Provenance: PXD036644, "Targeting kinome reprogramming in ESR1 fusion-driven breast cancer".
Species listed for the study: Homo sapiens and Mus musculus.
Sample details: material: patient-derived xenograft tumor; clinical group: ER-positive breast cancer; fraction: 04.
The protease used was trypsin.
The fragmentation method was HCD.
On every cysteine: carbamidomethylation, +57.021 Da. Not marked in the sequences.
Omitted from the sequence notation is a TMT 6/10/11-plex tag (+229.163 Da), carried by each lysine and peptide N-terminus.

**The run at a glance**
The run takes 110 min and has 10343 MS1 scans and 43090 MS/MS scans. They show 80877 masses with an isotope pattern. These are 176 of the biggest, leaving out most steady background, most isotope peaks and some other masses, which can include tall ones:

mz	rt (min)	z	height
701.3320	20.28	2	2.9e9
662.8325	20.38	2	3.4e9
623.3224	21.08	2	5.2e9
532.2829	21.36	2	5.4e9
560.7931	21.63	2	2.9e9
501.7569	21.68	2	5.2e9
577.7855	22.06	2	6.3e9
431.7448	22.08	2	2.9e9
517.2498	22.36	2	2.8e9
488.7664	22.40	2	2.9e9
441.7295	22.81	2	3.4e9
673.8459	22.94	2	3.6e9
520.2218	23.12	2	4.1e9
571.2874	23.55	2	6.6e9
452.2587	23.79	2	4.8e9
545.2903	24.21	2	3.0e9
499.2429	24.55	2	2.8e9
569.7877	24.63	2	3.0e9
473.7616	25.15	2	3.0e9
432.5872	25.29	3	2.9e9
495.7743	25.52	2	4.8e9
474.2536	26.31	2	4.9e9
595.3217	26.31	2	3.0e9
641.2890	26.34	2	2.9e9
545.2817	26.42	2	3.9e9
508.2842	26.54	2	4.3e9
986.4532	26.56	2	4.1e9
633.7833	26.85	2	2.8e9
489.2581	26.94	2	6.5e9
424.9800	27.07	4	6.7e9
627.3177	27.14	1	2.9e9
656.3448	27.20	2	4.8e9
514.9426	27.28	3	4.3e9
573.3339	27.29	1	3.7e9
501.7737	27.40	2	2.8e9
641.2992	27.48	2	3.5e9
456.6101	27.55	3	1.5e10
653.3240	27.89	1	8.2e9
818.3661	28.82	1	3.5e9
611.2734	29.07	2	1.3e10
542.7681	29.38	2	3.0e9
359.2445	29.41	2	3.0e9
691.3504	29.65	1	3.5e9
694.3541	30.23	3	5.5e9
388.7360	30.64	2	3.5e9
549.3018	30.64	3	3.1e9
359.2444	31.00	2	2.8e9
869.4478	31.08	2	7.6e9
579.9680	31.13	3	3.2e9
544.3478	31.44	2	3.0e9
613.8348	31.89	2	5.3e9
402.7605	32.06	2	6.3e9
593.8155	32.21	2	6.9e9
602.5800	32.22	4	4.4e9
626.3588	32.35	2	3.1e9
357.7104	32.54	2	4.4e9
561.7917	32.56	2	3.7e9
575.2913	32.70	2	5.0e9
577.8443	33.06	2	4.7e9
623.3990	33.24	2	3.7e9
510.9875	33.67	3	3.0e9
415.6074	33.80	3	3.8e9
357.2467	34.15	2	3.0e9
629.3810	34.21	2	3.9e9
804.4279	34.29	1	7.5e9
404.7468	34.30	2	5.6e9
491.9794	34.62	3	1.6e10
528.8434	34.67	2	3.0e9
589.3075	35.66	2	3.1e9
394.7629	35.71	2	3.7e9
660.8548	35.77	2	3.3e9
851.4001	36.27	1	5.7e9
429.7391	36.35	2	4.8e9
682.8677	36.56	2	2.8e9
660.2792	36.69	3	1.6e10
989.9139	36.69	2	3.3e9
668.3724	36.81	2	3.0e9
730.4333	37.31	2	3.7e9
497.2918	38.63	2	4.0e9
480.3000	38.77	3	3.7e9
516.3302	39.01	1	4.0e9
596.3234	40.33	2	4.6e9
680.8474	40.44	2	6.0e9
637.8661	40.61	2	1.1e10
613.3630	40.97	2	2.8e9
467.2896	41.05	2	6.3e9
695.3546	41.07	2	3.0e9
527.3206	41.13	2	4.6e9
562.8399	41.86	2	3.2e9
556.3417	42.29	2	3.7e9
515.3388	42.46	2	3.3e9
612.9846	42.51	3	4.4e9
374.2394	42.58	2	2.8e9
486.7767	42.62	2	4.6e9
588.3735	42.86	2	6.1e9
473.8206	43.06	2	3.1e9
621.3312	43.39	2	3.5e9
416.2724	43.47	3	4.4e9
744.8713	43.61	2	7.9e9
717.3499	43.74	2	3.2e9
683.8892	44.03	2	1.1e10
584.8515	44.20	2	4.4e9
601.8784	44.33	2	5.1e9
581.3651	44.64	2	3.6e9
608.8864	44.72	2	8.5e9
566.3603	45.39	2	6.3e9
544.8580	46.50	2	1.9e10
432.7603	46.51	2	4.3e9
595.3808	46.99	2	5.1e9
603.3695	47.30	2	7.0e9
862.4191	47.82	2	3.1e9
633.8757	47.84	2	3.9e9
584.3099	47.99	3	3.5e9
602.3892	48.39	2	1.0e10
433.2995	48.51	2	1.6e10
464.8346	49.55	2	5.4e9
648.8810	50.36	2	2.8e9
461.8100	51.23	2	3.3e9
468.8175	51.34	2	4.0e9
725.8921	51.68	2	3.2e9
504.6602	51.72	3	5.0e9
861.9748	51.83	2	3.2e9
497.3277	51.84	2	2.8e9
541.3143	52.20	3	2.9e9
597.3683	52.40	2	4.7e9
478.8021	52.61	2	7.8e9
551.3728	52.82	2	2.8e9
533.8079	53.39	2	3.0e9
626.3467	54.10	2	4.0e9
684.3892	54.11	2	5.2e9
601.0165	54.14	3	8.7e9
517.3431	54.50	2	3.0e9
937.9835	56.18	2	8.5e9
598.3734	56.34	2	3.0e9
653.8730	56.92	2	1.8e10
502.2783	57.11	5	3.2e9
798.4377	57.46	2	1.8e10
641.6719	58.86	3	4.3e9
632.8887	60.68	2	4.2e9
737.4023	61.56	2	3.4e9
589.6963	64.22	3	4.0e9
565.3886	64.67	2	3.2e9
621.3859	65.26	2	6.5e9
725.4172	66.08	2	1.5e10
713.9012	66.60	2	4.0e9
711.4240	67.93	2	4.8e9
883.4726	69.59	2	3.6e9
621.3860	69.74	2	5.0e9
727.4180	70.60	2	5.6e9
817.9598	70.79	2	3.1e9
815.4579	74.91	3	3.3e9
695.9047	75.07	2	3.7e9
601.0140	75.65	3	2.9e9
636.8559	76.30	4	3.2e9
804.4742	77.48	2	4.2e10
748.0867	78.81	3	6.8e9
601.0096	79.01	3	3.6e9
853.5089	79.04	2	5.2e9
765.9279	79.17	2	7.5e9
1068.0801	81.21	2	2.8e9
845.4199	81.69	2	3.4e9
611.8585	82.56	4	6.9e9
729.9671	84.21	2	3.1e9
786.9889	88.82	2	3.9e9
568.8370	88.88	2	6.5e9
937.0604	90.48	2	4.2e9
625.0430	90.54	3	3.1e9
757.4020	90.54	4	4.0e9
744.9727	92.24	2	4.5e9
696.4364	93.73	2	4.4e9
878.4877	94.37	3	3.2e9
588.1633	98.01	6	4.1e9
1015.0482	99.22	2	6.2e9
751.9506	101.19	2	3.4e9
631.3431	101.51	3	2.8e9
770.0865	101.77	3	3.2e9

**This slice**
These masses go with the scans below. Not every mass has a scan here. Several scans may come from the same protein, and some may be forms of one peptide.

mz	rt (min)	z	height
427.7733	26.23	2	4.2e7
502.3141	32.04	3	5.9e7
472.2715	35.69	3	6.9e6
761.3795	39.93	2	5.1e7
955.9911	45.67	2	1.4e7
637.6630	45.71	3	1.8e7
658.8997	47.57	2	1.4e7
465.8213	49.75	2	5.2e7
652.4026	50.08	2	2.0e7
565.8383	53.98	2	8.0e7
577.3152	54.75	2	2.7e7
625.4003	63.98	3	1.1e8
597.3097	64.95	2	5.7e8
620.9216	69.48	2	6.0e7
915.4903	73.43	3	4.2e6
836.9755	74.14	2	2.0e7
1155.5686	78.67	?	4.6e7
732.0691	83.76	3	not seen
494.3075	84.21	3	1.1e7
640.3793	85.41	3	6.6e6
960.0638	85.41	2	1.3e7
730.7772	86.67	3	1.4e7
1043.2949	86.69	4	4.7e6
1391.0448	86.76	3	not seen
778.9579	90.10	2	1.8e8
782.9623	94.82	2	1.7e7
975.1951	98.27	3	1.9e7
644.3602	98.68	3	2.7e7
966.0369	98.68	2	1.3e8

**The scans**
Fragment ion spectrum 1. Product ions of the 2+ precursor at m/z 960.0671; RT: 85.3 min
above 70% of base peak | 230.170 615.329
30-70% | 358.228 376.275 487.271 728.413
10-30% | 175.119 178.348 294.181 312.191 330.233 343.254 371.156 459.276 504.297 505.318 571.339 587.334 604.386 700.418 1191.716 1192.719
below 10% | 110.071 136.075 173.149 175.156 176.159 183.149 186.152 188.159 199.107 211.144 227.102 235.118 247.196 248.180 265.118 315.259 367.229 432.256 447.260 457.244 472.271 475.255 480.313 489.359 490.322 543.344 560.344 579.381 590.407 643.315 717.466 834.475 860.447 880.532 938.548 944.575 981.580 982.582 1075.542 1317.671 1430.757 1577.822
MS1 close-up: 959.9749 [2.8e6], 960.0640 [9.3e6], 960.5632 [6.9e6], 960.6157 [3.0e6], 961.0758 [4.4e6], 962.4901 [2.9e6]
Peptide call: QEQIPLTYIVEK
Certainty: 0.85
Runners-up: QEQIPLTYVLEK (confidence 0.15)
More than one peptide fits the precursor and some of the fragments.
Annotated peaks for the first candidate: y1 = 376.275 | y2 = 505.318 | y3 = 604.386 | y4 = 717.466 | y5 = 880.532 | y6 = 981.580 | y8 = 1191.716 | b1 = 358.228 | b2 = 487.271 | b3 = 615.329 | b4 = 728.413 | b6 = 938.548 | a1 = 330.233 | a2 = 459.276 | a3 = 587.334 | a4 = 700.418 | internal IP-CO = 183.149 | internal IP = 211.144 | internal TY = 265.118 | internal PLT-H2O = 294.181 | internal PLT = 312.191 | internal PLTY = 475.255 | Imm-Y = 136.075 | tag ion = 230.170 | y6 isotope = 982.582

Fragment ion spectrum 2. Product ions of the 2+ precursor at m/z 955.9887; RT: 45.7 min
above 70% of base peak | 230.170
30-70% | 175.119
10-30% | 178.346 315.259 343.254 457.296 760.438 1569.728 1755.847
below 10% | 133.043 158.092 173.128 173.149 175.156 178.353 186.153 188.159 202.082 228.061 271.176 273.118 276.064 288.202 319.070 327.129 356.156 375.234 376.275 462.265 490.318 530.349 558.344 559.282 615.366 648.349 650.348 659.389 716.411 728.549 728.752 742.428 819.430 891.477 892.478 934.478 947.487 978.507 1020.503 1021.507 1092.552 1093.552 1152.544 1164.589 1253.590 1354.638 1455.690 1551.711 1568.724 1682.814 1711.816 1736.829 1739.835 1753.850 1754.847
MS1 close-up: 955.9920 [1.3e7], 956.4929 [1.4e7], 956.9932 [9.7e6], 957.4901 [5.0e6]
Peptide call: LNTTTMSNATANSSIR
Certainty: 0.99
Runners-up: none
Annotated peaks: y1 = 175.119 | y2 = 288.202 | y3 = 375.234 | y4 = 462.265 | y8 = 819.430 | y10 = 1020.503 | y15 = 1568.724 | b1 = 343.254 | b2 = 457.296 | b3 = 558.344 | b4 = 659.389 | b5 = 760.438 | b6 = 891.477 | b7 = 978.507 | b8 = 1092.552 | y1-NH3 = 158.092 | y2-NH3 = 271.176 | y5-NH3 = 559.282 | y15-NH3 = 1551.711 | b5-H2O = 742.428 | a1 = 315.259 | a3 = 530.349 | internal SNA = 273.118 | tag ion = 230.170 | b8 isotope = 1093.552

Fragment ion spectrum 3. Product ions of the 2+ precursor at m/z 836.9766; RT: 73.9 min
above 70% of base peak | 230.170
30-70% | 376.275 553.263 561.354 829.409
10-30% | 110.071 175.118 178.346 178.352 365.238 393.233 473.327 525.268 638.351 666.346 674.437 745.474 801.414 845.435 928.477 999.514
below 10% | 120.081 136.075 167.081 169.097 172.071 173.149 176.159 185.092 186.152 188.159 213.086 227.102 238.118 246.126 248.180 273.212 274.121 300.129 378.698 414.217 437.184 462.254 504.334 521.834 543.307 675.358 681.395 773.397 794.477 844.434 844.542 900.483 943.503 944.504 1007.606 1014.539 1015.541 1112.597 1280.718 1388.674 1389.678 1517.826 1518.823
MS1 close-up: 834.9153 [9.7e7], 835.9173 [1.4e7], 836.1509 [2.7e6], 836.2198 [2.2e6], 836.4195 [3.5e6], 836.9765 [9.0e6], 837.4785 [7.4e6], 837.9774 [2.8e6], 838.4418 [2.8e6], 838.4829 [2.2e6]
Peptide call: YCIYVAIGQK
Certainty: 0.99
Runners-up: none
Annotated peaks: y1 = 376.275 | y2 = 504.334 | y3 = 561.354 | y4 = 674.437 | y5 = 745.474 | y6 = 844.542 | y7 = 1007.606 | y9 = 1280.718 | b1 = 393.233 | b2 = 553.263 | b3 = 666.346 | b4 = 829.409 | b5 = 928.477 | b6 = 999.514 | b7 = 1112.597 | a1 = 365.238 | a2 = 525.268 | a3 = 638.351 | a4 = 801.414 | a5 = 900.483 | internal CI-CO = 246.126 | internal CI = 274.121 | internal CIY = 437.184 | Imm-Y = 136.075 | tag ion = 230.170

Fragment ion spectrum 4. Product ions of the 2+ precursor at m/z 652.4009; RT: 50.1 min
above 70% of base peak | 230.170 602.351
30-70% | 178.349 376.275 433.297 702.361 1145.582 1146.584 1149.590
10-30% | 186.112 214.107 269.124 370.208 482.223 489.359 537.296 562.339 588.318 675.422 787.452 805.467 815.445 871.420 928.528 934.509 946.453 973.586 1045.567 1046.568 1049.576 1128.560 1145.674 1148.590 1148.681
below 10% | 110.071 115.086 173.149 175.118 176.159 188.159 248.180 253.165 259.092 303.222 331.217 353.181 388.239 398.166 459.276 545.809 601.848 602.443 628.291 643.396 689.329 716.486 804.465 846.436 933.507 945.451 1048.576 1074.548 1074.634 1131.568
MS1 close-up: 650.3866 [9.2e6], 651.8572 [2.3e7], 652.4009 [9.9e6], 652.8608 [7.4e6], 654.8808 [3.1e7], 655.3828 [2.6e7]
Peptide call: TGAENLLK
Certainty: 0.99
Runners-up: none
Annotated peaks: y1 = 376.275 | y2 = 489.359 | y3 = 602.443 | y4 = 716.486 | y7 = 973.586 | b1 = 331.217 | b2 = 388.239 | b3 = 459.276 | b4 = 588.318 | b5 = 702.361 | b6 = 815.445 | b7 = 928.528 | a1 = 303.222 | a6 = 787.452 | precursor-H2O++ = 643.396 | tag ion = 230.170

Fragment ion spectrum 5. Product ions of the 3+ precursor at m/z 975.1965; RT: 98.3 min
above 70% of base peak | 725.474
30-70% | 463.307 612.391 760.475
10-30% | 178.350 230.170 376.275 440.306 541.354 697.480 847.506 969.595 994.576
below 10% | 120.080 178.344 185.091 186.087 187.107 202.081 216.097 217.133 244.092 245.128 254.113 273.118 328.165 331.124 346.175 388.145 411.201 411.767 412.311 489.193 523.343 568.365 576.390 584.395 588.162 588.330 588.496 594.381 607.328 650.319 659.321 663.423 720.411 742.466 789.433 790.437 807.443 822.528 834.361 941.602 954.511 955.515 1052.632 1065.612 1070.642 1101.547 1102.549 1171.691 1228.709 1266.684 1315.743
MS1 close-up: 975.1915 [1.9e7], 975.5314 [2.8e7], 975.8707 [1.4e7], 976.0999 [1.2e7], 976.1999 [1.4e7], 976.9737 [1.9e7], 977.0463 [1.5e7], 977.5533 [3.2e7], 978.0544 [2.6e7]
Peptide call: PLTALPFTTGSQDVSNAFSPSISK
Certainty: 0.90
Runners-up: none
Annotated peaks: y1 = 376.275 | y2 = 463.307 | y3 = 576.390 | y4 = 663.423 | y5 = 760.475 | y6 = 847.506 | y7 = 994.576 | y8 = 1065.612 | y10 = 1266.684 | b2 = 440.306 | b3 = 541.354 | b4 = 612.391 | b5 = 725.474 | b6 = 822.528 | b7 = 969.595 | b8 = 1070.642 | b9 = 1171.691 | b10 = 1228.709 | b11 = 1315.743 | y5-H2O = 742.466 | b3-H2O = 523.343 | b4-H2O = 594.381 | b8-H2O = 1052.632 | a2 = 412.311 | a4 = 584.395 | a5 = 697.480 | a7 = 941.602 | internal SP = 185.091 | internal NA = 186.087 | internal VS = 187.107 | internal SN = 202.081 | internal SQ = 216.097 | internal PF-CO = 217.133 | internal QD = 244.092 | internal PF = 245.128 | internal GSQ = 273.118 | internal PFT-H2O = 328.165 | internal SQD = 331.124 | internal PFT = 346.175 | internal GSQD = 388.145 | Imm-F = 120.080 | tag ion = 230.170

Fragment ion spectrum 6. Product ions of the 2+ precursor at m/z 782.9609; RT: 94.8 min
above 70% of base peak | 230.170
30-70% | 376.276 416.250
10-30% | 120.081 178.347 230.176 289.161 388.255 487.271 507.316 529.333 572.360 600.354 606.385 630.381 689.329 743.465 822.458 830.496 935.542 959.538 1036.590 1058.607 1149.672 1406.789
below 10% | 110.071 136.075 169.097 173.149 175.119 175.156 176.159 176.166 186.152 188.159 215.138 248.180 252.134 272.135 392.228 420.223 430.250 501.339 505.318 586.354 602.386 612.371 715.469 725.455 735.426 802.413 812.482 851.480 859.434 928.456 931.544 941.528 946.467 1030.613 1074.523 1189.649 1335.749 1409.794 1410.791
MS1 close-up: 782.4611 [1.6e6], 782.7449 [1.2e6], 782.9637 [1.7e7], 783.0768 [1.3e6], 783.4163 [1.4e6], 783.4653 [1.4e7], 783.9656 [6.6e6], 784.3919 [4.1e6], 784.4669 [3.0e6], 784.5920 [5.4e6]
Peptide call: WLTLSEVMK
Certainty: 0.99
Runners-up: none
Annotated peaks: y1 = 376.276 | y2 = 507.316 | y3 = 606.385 | y4 = 735.426 | y5 = 822.458 | y6 = 935.542 | y7 = 1036.590 | y8 = 1149.672 | b1 = 416.250 | b2 = 529.333 | b3 = 630.381 | b4 = 743.465 | b5 = 830.496 | b6 = 959.538 | b7 = 1058.607 | b8 = 1189.649 | b3-H2O = 612.371 | b4-H2O = 725.455 | b5-H2O = 812.482 | b6-H2O = 941.528 | a1 = 388.255 | a2 = 501.339 | a3 = 602.386 | a4 = 715.469 | a6 = 931.544 | a7 = 1030.613 | internal LT = 215.138 | tag ion = 230.170

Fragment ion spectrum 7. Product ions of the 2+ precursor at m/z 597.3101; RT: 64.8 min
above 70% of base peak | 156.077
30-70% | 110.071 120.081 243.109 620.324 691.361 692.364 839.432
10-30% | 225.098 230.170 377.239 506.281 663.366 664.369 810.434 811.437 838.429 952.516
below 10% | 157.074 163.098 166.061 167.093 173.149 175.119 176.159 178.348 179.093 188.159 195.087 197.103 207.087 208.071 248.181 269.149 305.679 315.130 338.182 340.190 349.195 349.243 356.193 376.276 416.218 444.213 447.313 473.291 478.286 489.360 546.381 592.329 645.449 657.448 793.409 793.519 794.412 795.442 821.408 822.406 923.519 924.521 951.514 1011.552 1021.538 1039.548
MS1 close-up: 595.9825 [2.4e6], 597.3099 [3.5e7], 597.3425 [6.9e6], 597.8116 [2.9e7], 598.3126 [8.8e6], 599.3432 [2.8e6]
Peptide call: FENAFLSH
Certainty: 0.99
Runners-up: none
Annotated peaks: y1 = 156.077 | y2 = 243.109 | y3 = 356.193 | b1 = 377.239 | b2 = 506.281 | b3 = 620.324 | b4 = 691.361 | b5 = 838.429 | b6 = 951.514 | y2-H2O = 225.098 | y3-H2O = 338.182 | b5-NH3 = 821.408 | a1 = 349.243 | a2 = 478.286 | a3 = 592.329 | a4 = 663.366 | a5 = 810.434 | a6 = 923.519 | internal ENA = 315.130 | Imm-H = 110.071 | Imm-F = 120.081 | tag ion = 230.170

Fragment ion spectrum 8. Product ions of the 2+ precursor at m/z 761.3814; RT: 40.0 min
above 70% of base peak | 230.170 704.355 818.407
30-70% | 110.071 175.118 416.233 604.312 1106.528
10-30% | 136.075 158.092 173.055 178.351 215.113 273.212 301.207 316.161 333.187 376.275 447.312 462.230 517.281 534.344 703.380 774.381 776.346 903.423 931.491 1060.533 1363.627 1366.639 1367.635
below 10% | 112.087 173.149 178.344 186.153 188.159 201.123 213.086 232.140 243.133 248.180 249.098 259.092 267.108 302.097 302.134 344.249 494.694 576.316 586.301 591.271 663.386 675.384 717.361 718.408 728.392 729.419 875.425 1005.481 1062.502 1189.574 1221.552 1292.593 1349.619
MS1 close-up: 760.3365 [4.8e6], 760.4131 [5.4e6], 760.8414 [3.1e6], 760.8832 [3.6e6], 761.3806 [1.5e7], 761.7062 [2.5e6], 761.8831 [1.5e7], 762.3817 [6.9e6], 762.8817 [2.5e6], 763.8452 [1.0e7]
Peptide call: ADTSVDLEETGR
Certainty: 0.99
Runners-up: none
Annotated peaks: y1 = 175.118 | y2 = 232.140 | y3 = 333.187 | y4 = 462.230 | y5 = 591.271 | y6 = 704.355 | y9 = 1005.481 | y10 = 1106.528 | y11 = 1221.552 | b1 = 301.207 | b2 = 416.233 | b3 = 517.281 | b4 = 604.312 | b5 = 703.380 | b6 = 818.407 | b7 = 931.491 | b8 = 1060.533 | b9 = 1189.574 | y1-NH3 = 158.092 | y2-NH3 = 215.113 | y3-NH3 = 316.161 | b4-H2O = 586.301 | a1 = 273.212 | a4 = 576.316 | a5 = 675.384 | internal LE = 243.133 | internal EE = 259.092 | internal SVD = 302.134 | Imm-R-NH3 = 112.087 | tag ion = 230.170

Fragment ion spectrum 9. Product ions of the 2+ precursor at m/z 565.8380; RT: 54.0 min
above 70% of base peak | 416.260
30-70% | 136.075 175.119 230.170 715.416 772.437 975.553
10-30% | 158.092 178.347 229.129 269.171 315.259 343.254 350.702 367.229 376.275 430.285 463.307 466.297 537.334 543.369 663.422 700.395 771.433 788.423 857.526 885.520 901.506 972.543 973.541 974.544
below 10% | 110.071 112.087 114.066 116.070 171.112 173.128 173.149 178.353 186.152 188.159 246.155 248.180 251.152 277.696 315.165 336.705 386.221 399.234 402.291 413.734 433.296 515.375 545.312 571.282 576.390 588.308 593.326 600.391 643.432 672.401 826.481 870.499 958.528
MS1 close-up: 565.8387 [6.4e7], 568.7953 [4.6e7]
Peptide call: LSIGDGIAR
Certainty: 0.99
Runners-up: none
Annotated peaks: y1 = 175.119 | y2 = 246.155 | y4 = 416.260 | y6 = 588.308 | y8 = 788.423 | b1 = 343.254 | b2 = 430.285 | b3 = 543.369 | b4 = 600.391 | b5 = 715.416 | b6 = 772.437 | b7 = 885.520 | y1-NH3 = 158.092 | y2-NH3 = 229.129 | y4-NH3 = 399.234 | y6-NH3 = 571.282 | a1 = 315.259 | a2 = 402.291 | a3 = 515.375 | a7 = 857.526 | internal IG = 171.112 | Imm-R-NH3 = 112.087 | tag ion = 230.170

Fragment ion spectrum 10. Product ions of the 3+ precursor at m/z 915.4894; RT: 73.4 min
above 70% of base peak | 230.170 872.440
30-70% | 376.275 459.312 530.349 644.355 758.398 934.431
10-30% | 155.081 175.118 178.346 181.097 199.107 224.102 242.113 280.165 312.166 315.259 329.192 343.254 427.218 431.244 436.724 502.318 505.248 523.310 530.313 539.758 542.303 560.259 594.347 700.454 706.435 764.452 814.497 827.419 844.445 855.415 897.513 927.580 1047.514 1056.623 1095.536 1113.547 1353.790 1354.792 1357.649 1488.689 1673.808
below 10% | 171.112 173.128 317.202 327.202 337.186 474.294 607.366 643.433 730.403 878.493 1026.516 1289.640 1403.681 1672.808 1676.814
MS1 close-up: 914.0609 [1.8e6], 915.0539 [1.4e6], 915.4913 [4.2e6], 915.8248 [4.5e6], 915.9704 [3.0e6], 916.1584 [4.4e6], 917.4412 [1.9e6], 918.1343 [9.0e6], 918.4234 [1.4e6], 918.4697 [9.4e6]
Peptide call: SNVNNNPGSITPTVELNGLAM[+15.9949]K
Certainty: 0.99
Runners-up: none
Annotated peaks: y1 = 376.275 | y2 = 523.310 | y3 = 594.347 | y5 = 764.452 | y6 = 878.493 | b1 = 317.202 | b2 = 431.244 | b3 = 530.313 | b4 = 644.355 | b5 = 758.398 | b6 = 872.440 | b8 = 1026.516 | b9 = 1113.547 | y2-CH4SO = 459.312 | y3-CH4SO = 530.349 | y4-CH4SO = 643.433 | y5-CH4SO = 700.454 | y6-CH4SO = 814.497 | y7-CH4SO = 927.580 | y8-CH4SO = 1056.623 | y11-CH4SO = 1353.790 | b6-NH3 = 855.415 | b9-H2O = 1095.536 | a3 = 502.318 | a5 = 730.403 | a6 = 844.445 | internal PGS-H2O = 224.102 | internal PGS = 242.113 | internal PTVE = 427.218 | tag ion = 230.170 | y11-CH4SO isotope = 1354.792
Probable second peptide in the scan: LMGCQDILENVPGR, charge 2, m/z 915.97; its peaks: y1 = 175.118 | y3 = 329.192 | b2 = 474.294 | y5 = 542.303 | y8 = 897.513 | b6 = 934.431 | b7 = 1047.514 | b9 = 1289.640 | y12 = 1357.649 | b10 = 1403.681 | y13 = 1488.689

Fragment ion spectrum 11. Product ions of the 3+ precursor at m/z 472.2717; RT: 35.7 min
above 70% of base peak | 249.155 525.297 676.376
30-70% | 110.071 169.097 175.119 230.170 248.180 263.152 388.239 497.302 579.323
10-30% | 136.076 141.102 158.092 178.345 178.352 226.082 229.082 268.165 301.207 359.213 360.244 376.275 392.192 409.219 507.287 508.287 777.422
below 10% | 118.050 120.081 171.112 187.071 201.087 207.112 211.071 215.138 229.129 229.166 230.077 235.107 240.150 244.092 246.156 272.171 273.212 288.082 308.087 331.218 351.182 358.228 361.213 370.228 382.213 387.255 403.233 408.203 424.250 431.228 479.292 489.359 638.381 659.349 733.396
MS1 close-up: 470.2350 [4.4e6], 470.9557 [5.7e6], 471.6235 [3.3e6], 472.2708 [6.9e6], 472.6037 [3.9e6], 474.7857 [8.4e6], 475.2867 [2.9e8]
Peptide call: ASHLTPAVYAR
Certainty: 0.99
Runners-up: none
Annotated peaks: y1 = 175.119 | y2 = 246.156 | y3 = 409.219 | y4 = 508.287 | y5 = 579.323 | y6 = 676.376 | y7 = 777.422 | b1 = 301.207 | b2 = 388.239 | b3 = 525.297 | b3++ = 263.152 | b4 = 638.381 | y1-NH3 = 158.092 | y2-NH3 = 229.129 | y3-NH3 = 392.192 | y6-NH3 = 659.349 | b2-H2O = 370.228 | b3-H2O = 507.287 | b5-H2O++ = 361.213 | a1 = 273.212 | a2 = 360.244 | a3 = 497.302 | internal PA-CO = 141.102 | internal PA = 169.097 | internal AV = 171.112 | internal YA-CO = 207.112 | internal LT = 215.138 | internal YA = 235.107 | internal PAV = 268.165 | internal PAVY = 431.228 | Imm-H = 110.071 | Imm-Y = 136.076 | tag ion = 230.170

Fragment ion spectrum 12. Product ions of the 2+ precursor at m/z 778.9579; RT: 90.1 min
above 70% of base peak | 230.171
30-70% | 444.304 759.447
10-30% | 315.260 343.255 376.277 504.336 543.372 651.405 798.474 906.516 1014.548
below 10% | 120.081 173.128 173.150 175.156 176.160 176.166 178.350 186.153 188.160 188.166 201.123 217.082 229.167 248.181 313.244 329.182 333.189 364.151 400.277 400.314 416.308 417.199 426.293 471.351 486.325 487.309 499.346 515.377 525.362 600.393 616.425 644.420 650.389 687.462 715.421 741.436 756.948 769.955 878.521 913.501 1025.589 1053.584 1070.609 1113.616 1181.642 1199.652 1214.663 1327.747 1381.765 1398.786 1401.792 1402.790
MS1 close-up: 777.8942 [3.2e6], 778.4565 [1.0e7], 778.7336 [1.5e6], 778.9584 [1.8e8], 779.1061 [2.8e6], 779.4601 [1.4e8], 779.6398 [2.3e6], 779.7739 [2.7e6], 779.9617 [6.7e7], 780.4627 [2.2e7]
Peptide call: LTVTDFFQK
Certainty: 0.99
Runners-up: none
Annotated peaks: y1 = 376.277 | y2 = 504.336 | y3 = 651.405 | y4 = 798.474 | y5 = 913.501 | y6 = 1014.548 | y7 = 1113.616 | y8 = 1214.663 | b1 = 343.255 | b2 = 444.304 | b3 = 543.372 | b4 = 644.420 | b5 = 759.447 | b6 = 906.516 | b7 = 1053.584 | b8 = 1181.642 | y2-H2O = 486.325 | y2-NH3 = 487.309 | b2-H2O = 426.293 | b3-H2O = 525.362 | b5-H2O = 741.436 | a1 = 315.260 | a2 = 416.308 | a3 = 515.377 | a4 = 616.425 | a6 = 878.521 | a7 = 1025.589 | precursor-H2O++ = 769.955 | internal TV-CO = 173.128 | internal TV = 201.123 | internal TD = 217.082 | internal TDF = 364.151 | internal TVTD = 417.199 | Imm-F = 120.081 | tag ion = 230.171

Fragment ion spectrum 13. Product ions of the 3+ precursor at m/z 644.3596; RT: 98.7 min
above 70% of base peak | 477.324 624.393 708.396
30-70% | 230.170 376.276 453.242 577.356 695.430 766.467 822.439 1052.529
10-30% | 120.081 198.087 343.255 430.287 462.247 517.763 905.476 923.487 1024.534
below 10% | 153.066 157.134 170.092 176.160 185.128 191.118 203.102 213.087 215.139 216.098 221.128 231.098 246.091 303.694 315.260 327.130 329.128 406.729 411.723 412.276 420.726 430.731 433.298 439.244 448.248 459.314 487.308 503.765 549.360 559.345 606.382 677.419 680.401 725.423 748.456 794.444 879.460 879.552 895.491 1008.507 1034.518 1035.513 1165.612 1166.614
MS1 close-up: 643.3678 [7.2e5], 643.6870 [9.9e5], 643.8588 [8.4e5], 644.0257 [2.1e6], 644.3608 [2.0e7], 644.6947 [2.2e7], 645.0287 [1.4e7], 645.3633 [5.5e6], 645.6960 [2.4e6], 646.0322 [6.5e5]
Peptide call: LSFMNTELAAFTK
Certainty: 0.99
Runners-up: none
Annotated peaks: y1 = 376.276 | y2 = 477.324 | y3 = 624.393 | y4 = 695.430 | y5 = 766.467 | y6 = 879.552 | b1 = 343.255 | b2 = 430.287 | b3 = 577.356 | b4 = 708.396 | b5 = 822.439 | b6 = 923.487 | b7 = 1052.529 | b8 = 1165.612 | y2-H2O = 459.314 | y3-H2O = 606.382 | y3-H2O++ = 303.694 | y4-H2O = 677.419 | y5-H2O = 748.456 | b2-H2O = 412.276 | b3-H2O = 559.345 | b6-H2O = 905.476 | b7-H2O = 1034.518 | b7-NH3 = 1035.513 | a1 = 315.260 | a3 = 549.360 | a4 = 680.401 | a5 = 794.444 | a6 = 895.491 | a7 = 1024.534 | internal LA-CO = 157.134 | internal LA = 185.128 | internal NT-H2O = 198.087 | internal TE-CO = 203.102 | internal TE-H2O = 213.087 | internal NT = 216.098 | internal TE = 231.098 | internal MN = 246.091 | Imm-F = 120.081 | tag ion = 230.170 | b8 isotope = 1166.614

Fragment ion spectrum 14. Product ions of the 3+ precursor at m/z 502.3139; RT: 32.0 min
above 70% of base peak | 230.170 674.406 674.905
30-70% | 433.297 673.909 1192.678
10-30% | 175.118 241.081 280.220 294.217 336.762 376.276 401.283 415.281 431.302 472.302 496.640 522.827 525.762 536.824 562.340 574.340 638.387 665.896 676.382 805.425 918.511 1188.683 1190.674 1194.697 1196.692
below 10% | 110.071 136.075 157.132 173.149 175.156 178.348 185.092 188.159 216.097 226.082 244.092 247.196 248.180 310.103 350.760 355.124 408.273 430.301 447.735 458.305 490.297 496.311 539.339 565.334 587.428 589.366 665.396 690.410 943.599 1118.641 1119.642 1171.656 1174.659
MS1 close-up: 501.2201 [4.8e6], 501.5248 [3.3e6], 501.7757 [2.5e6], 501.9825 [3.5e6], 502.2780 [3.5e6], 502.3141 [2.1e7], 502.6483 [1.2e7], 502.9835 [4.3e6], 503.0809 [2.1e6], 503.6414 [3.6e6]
Peptide call: KLENEGK
Certainty: 0.80
Runners-up: KIDQEGK (confidence 0.20)
More than one peptide fits the precursor and some of the fragments.
Annotated peaks for the first candidate: y1 = 376.276 | y2 = 433.297 | y3 = 562.340 | y4 = 676.382 | y5 = 805.425 | y6 = 918.511 | b1 = 587.428 | b1++ = 294.217 | b2++ = 350.760 | b3++ = 415.281 | b4 = 943.599 | b4++ = 472.302 | b5++ = 536.824 | b6++ = 565.334 | precursor-H2O+++ = 496.311 | precursor-NH3+++ = 496.640 | tag ion = 230.170

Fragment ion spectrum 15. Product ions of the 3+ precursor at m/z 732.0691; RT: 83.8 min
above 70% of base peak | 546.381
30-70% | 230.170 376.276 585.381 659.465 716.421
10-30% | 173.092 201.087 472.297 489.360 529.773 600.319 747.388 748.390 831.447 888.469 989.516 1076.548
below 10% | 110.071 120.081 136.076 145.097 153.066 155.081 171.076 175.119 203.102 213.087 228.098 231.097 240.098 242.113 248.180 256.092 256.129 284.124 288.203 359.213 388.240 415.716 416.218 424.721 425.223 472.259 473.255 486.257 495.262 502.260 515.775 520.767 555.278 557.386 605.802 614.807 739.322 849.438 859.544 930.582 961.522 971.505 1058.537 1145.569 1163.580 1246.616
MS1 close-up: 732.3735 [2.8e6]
Peptide call: ELLMN[+0.9840]GTSSTAEAIGLK
Certainty: 0.99
Runners-up: none
Annotated peaks: y1 = 376.276 | y2 = 489.360 | y3 = 546.381 | y4 = 659.465 | y6 = 859.544 | y7 = 930.582 | b1 = 359.213 | b2 = 472.297 | b3 = 585.381 | b4 = 716.421 | b5 = 831.447 | b6 = 888.469 | b7 = 989.516 | b8 = 1076.548 | b9 = 1163.580 | b7-H2O = 971.505 | b8-H2O = 1058.537 | b9-H2O = 1145.569 | b10-H2O = 1246.616 | a3 = 557.386 | a7 = 961.522 | internal TA-CO = 145.097 | internal TA-H2O = 155.081 | internal TA = 173.092 | internal AE = 201.087 | tag ion = 230.170

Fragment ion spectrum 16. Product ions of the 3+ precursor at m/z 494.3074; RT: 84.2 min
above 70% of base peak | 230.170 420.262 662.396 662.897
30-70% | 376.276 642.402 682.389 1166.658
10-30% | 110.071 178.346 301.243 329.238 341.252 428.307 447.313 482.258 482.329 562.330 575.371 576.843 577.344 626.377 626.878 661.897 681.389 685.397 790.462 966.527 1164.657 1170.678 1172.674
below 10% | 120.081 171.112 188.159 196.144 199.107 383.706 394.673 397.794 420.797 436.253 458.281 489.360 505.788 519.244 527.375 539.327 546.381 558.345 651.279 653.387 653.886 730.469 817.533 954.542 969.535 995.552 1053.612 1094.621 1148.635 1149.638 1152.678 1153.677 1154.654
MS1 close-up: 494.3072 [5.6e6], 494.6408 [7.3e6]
Peptide call: VVVDALSGLK with a sodium ion in place of a proton (+21.982 Da); the site is not settled
Certainty: 0.40
Runners-up: none
Annotated peaks: y1 = 376.276 | y2 = 489.360 | y3 = 546.381 | y6 = 817.533 | y7 = 954.542 | y8 = 1053.612 | y9 = 1152.678 | y9++ = 576.843 | b1 = 329.238 | b2 = 428.307 | b3 = 527.375 | a1 = 301.243 | tag ion = 230.170 | y9++ isotope = 577.344 | y9 isotope = 1153.677

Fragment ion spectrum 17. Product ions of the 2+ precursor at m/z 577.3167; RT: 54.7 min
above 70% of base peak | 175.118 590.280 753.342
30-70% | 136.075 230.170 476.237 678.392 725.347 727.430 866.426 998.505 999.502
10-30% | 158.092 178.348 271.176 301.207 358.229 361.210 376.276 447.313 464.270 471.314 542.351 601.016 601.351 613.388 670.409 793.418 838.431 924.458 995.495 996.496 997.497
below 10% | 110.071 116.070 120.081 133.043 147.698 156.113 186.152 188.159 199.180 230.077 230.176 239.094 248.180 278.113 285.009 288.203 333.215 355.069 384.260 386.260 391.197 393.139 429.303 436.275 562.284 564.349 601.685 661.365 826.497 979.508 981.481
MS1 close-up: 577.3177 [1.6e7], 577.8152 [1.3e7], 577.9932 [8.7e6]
Peptide call: MDNYLIR
Certainty: 0.99
Runners-up: none
Annotated peaks: y1 = 175.118 | y2 = 288.203 | y4 = 564.349 | y5 = 678.392 | y6 = 793.418 | b1 = 361.210 | b2 = 476.237 | b3 = 590.280 | b4 = 753.342 | b5 = 866.426 | b6 = 979.508 | y1-NH3 = 158.092 | y2-NH3 = 271.176 | y3-NH3 = 384.260 | y5-NH3 = 661.365 | a1 = 333.215 | a3 = 562.284 | a4 = 725.347 | a5 = 838.431 | internal DN = 230.077 | internal NY = 278.113 | internal NYL = 391.197 | internal DNY = 393.139 | Imm-Y = 136.075 | tag ion = 230.170

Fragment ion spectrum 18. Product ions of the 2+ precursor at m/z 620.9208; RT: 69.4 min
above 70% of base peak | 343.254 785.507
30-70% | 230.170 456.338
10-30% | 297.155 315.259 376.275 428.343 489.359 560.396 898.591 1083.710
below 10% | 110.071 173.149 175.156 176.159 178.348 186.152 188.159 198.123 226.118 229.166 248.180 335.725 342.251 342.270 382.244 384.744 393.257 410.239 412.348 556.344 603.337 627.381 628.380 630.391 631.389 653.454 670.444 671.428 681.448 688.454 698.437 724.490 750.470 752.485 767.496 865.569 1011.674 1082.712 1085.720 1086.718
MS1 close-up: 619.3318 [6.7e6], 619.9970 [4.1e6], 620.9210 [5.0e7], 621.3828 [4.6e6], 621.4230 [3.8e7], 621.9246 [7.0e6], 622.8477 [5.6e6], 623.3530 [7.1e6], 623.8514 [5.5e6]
Peptide call: LIPQALK
Certainty: 0.99
Runners-up: none
Annotated peaks: y1 = 376.275 | y2 = 489.359 | y3 = 560.396 | y4 = 688.454 | y5 = 785.507 | y5++ = 393.257 | y6 = 898.591 | b1 = 343.254 | b2 = 456.338 | b4 = 681.448 | b5 = 752.485 | b6 = 865.569 | y4-H2O = 670.444 | y4-NH3 = 671.428 | y5-NH3++ = 384.744 | a1 = 315.259 | a2 = 428.343 | a4 = 653.454 | a5 = 724.490 | internal PQ-CO = 198.123 | internal PQ = 226.118 | internal PQA = 297.155 | internal IPQA = 410.239 | tag ion = 230.170

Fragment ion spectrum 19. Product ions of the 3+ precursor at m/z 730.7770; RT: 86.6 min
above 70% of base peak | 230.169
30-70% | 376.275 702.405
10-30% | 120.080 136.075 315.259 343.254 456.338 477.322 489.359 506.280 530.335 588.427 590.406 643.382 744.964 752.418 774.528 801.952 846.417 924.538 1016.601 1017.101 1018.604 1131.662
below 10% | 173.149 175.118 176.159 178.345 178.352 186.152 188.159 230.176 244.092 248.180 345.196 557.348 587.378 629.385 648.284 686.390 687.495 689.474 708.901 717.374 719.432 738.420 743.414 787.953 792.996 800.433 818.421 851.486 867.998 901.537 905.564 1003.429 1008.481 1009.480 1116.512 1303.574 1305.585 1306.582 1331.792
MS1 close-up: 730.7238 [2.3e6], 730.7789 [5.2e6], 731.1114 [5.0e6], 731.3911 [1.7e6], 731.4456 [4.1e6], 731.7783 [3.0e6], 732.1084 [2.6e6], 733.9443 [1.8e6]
Peptide call: ILMDKPEMSVVLK
Certainty: 0.99
Runners-up: none
Annotated peaks: y1 = 376.275 | y2 = 489.359 | y3 = 588.427 | y4 = 687.495 | y5 = 774.528 | y6 = 905.564 | y8 = 1131.662 | y9++ = 744.964 | y11++ = 867.998 | y12++ = 924.538 | b1 = 343.254 | b2 = 456.338 | b3 = 587.378 | b4 = 702.405 | b5++ = 530.335 | b7++ = 643.382 | b8++ = 708.901 | b9++ = 752.418 | b10++ = 801.952 | b11++ = 851.486 | y7-H2O = 1016.601 | b9-H2O++ = 743.414 | a1 = 315.259 | tag ion = 230.169

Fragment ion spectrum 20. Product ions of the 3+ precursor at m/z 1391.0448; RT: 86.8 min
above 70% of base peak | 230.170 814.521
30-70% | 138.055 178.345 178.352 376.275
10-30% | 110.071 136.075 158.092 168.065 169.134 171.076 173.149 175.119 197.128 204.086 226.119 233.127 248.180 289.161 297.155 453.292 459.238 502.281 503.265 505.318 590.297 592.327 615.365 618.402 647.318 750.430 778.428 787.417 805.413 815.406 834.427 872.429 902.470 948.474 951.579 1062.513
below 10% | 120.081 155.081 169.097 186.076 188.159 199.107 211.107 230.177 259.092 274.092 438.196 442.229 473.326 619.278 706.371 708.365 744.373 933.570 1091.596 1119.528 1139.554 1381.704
Peptide call: GTGFNQNNGTGSEN[+0.9840]FGLGVVPVSASPSSVEVHPVLEK
Certainty: 0.80
Runners-up: GTGFNQNNGTGSENFGLGVVPVSASPSSVEVHPVLEK picked at isotope +1 (confidence 0.10)
Deamidation and a 13C precursor both add about 1 Da.
Annotated peaks for the first candidate: y1 = 376.275 | y2 = 505.318 | y3 = 618.402 | y5 = 814.521 | y6 = 951.579 | b4 = 592.327 | b5 = 706.371 | b6 = 834.427 | b7 = 948.474 | b8 = 1062.513 | b9 = 1119.528 | y6-H2O = 933.570 | internal PVSAS = 442.229 | Imm-H = 110.071 | Imm-F = 120.081 | tag ion = 230.170

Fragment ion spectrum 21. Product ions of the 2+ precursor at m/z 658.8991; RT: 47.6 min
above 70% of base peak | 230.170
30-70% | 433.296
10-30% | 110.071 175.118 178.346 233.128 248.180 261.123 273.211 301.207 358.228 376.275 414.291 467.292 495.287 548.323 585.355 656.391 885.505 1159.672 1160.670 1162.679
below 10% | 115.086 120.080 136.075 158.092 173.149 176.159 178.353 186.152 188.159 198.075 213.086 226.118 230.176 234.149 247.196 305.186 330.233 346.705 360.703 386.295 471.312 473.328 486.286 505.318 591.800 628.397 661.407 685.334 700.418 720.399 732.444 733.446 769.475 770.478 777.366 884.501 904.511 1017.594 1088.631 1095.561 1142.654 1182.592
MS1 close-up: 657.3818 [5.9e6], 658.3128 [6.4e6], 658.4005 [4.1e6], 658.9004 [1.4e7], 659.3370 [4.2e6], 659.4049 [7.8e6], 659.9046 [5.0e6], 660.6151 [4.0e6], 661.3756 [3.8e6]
Peptide call: ALGNAIDGK
Certainty: 0.99
Runners-up: none
Annotated peaks: y1 = 376.275 | y2 = 433.296 | y3 = 548.323 | y4 = 661.407 | y5 = 732.444 | b1 = 301.207 | b2 = 414.291 | b3 = 471.312 | b4 = 585.355 | b5 = 656.391 | b6 = 769.475 | b7 = 884.501 | y7-H2O = 885.505 | a1 = 273.211 | a2 = 386.295 | a5 = 628.397 | tag ion = 230.170

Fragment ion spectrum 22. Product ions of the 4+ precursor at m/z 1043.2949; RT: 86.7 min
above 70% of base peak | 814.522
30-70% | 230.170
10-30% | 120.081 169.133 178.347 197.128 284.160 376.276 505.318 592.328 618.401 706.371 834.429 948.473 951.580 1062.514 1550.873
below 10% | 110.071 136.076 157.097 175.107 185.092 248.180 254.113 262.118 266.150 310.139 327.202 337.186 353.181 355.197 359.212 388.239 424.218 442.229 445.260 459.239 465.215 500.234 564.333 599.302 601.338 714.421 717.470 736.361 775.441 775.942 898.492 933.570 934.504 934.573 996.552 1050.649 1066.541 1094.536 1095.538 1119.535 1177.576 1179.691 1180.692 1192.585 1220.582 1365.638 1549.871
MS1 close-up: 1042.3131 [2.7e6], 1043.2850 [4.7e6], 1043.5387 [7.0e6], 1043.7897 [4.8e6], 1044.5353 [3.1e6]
Peptide call: GTGFNQNNGTGSENFGLGVVPVSASPSSVEVHPVLEK
Certainty: 0.99
Runners-up: none
Annotated peaks: y1 = 376.276 | y2 = 505.318 | y3 = 618.401 | y4 = 717.470 | y5 = 814.522 | y6 = 951.580 | y7 = 1050.649 | y8 = 1179.691 | y12 = 1549.871 | y12++ = 775.441 | b2 = 388.239 | b3 = 445.260 | b4 = 592.328 | b5 = 706.371 | b6 = 834.429 | b7 = 948.473 | b8 = 1062.514 | b9 = 1119.535 | b10 = 1220.582 | y6-H2O = 933.570 | a4 = 564.333 | a10 = 1192.585 | internal GV = 157.097 | internal VP-CO = 169.133 | internal SP = 185.092 | internal VP = 197.128 | internal FN = 262.118 | internal PVS-H2O = 266.150 | internal PVS = 284.160 | internal GLGV = 327.202 | internal PVSA = 355.197 | internal PVSAS = 442.229 | internal PSSVE = 500.234 | internal PSSVEV = 599.302 | Imm-H = 110.071 | Imm-F = 120.081 | tag ion = 230.170 | y12++ isotope = 775.942 | y6-H2O isotope = 934.573 | y8 isotope = 1180.692 | y12 isotope = 1550.873

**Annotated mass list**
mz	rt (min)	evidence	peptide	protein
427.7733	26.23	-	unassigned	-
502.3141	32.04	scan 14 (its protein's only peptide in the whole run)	KLENEGK (uncertain)	TCEAL4, if the peptide is right (rests on one peptide)
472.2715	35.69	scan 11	ASHLTPAVYAR	CKMT1A (or a close relative)
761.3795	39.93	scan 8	ADTSVDLEETGR	ATP5F1A
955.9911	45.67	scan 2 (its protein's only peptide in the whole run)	LNTTTMSNATANSSIR	PRC1 (rests on one peptide)
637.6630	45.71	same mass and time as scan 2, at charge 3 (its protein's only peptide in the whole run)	LNTTTMSNATANSSIR	PRC1 (rests on one peptide)
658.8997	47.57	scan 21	ALGNAIDGK	ATP5F1A
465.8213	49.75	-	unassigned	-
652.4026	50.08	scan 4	TGAENLLK	RHPN2
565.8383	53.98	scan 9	LSIGDGIAR	ATP5F1A
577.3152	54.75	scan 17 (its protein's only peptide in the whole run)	MDNYLIR	CEMIP2 (rests on one peptide)
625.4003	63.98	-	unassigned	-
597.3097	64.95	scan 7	FENAFLSH	ATP5F1A
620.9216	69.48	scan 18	LIPQALK	OMA1
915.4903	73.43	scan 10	SNVNNNPGSITPTVELNGLAM[+15.9949]K	STAU2
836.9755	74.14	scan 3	YCIYVAIGQK	ATP5F1A
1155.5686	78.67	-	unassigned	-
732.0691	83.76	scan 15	ELLMN[+0.9840]GTSSTAEAIGLK	STAU2
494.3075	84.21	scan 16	VVVDALSGLK with a sodium ion in place of a proton (+21.982 Da) (unlocalised) (only a guess)	CKMT1A (or a close relative), if the peptide is right
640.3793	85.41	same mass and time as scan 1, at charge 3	QEQIPLTYIVEK	OMA1
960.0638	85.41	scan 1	QEQIPLTYIVEK	OMA1
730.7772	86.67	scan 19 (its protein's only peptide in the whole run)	ILMDKPEMSVVLK	Npepps (rests on one peptide)
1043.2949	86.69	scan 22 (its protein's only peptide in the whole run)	GTGFNQNNGTGSENFGLGVVPVSASPSSVEVHPVLEK	Ythdf3 (rests on one peptide)
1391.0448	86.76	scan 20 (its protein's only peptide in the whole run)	GTGFNQNNGTGSEN[+0.9840]FGLGVVPVSASPSSVEVHPVLEK (uncertain)	Ythdf3 (rests on one peptide)
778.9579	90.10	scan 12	LTVTDFFQK	RHPN2
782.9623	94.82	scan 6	WLTLSEVMK	RHPN2
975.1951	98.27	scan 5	PLTALPFTTGSQDVSNAFSPSISK	-
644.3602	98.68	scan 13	LSFMNTELAAFTK	S100A11
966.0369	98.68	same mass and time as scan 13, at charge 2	LSFMNTELAAFTK	S100A11

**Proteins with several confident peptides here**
- Scans 1 and 18: 2 peptides of Metalloendopeptidase OMA1, mitochondrial (OMA1, Q96E52, Homo sapiens). These scans cover residues 452-458 and 509-520 of its 524 residues.
- Scans 3, 7, 8, 9 and 21: 5 peptides of ATP synthase F(1) complex subunit alpha, mitochondrial (ATP5F1A, P25705, Homo sapiens). These scans cover residues 62-73, 75-83, 153-161, 243-252 and 507-514 of its 553 residues.
- Scans 4, 6 and 12: 3 peptides of Rhophilin-2 (RHPN2, Q8IUC4, Homo sapiens). These scans cover residues 55-62, 490-498 and 568-576 of its 686 residues.
- Scans 10 and 15: 2 peptides of Double-stranded RNA-binding protein Staufen homolog 2 (STAU2, Q9NUL3, Homo sapiens). These scans cover residues 85-106 and 467-483 of its 570 residues.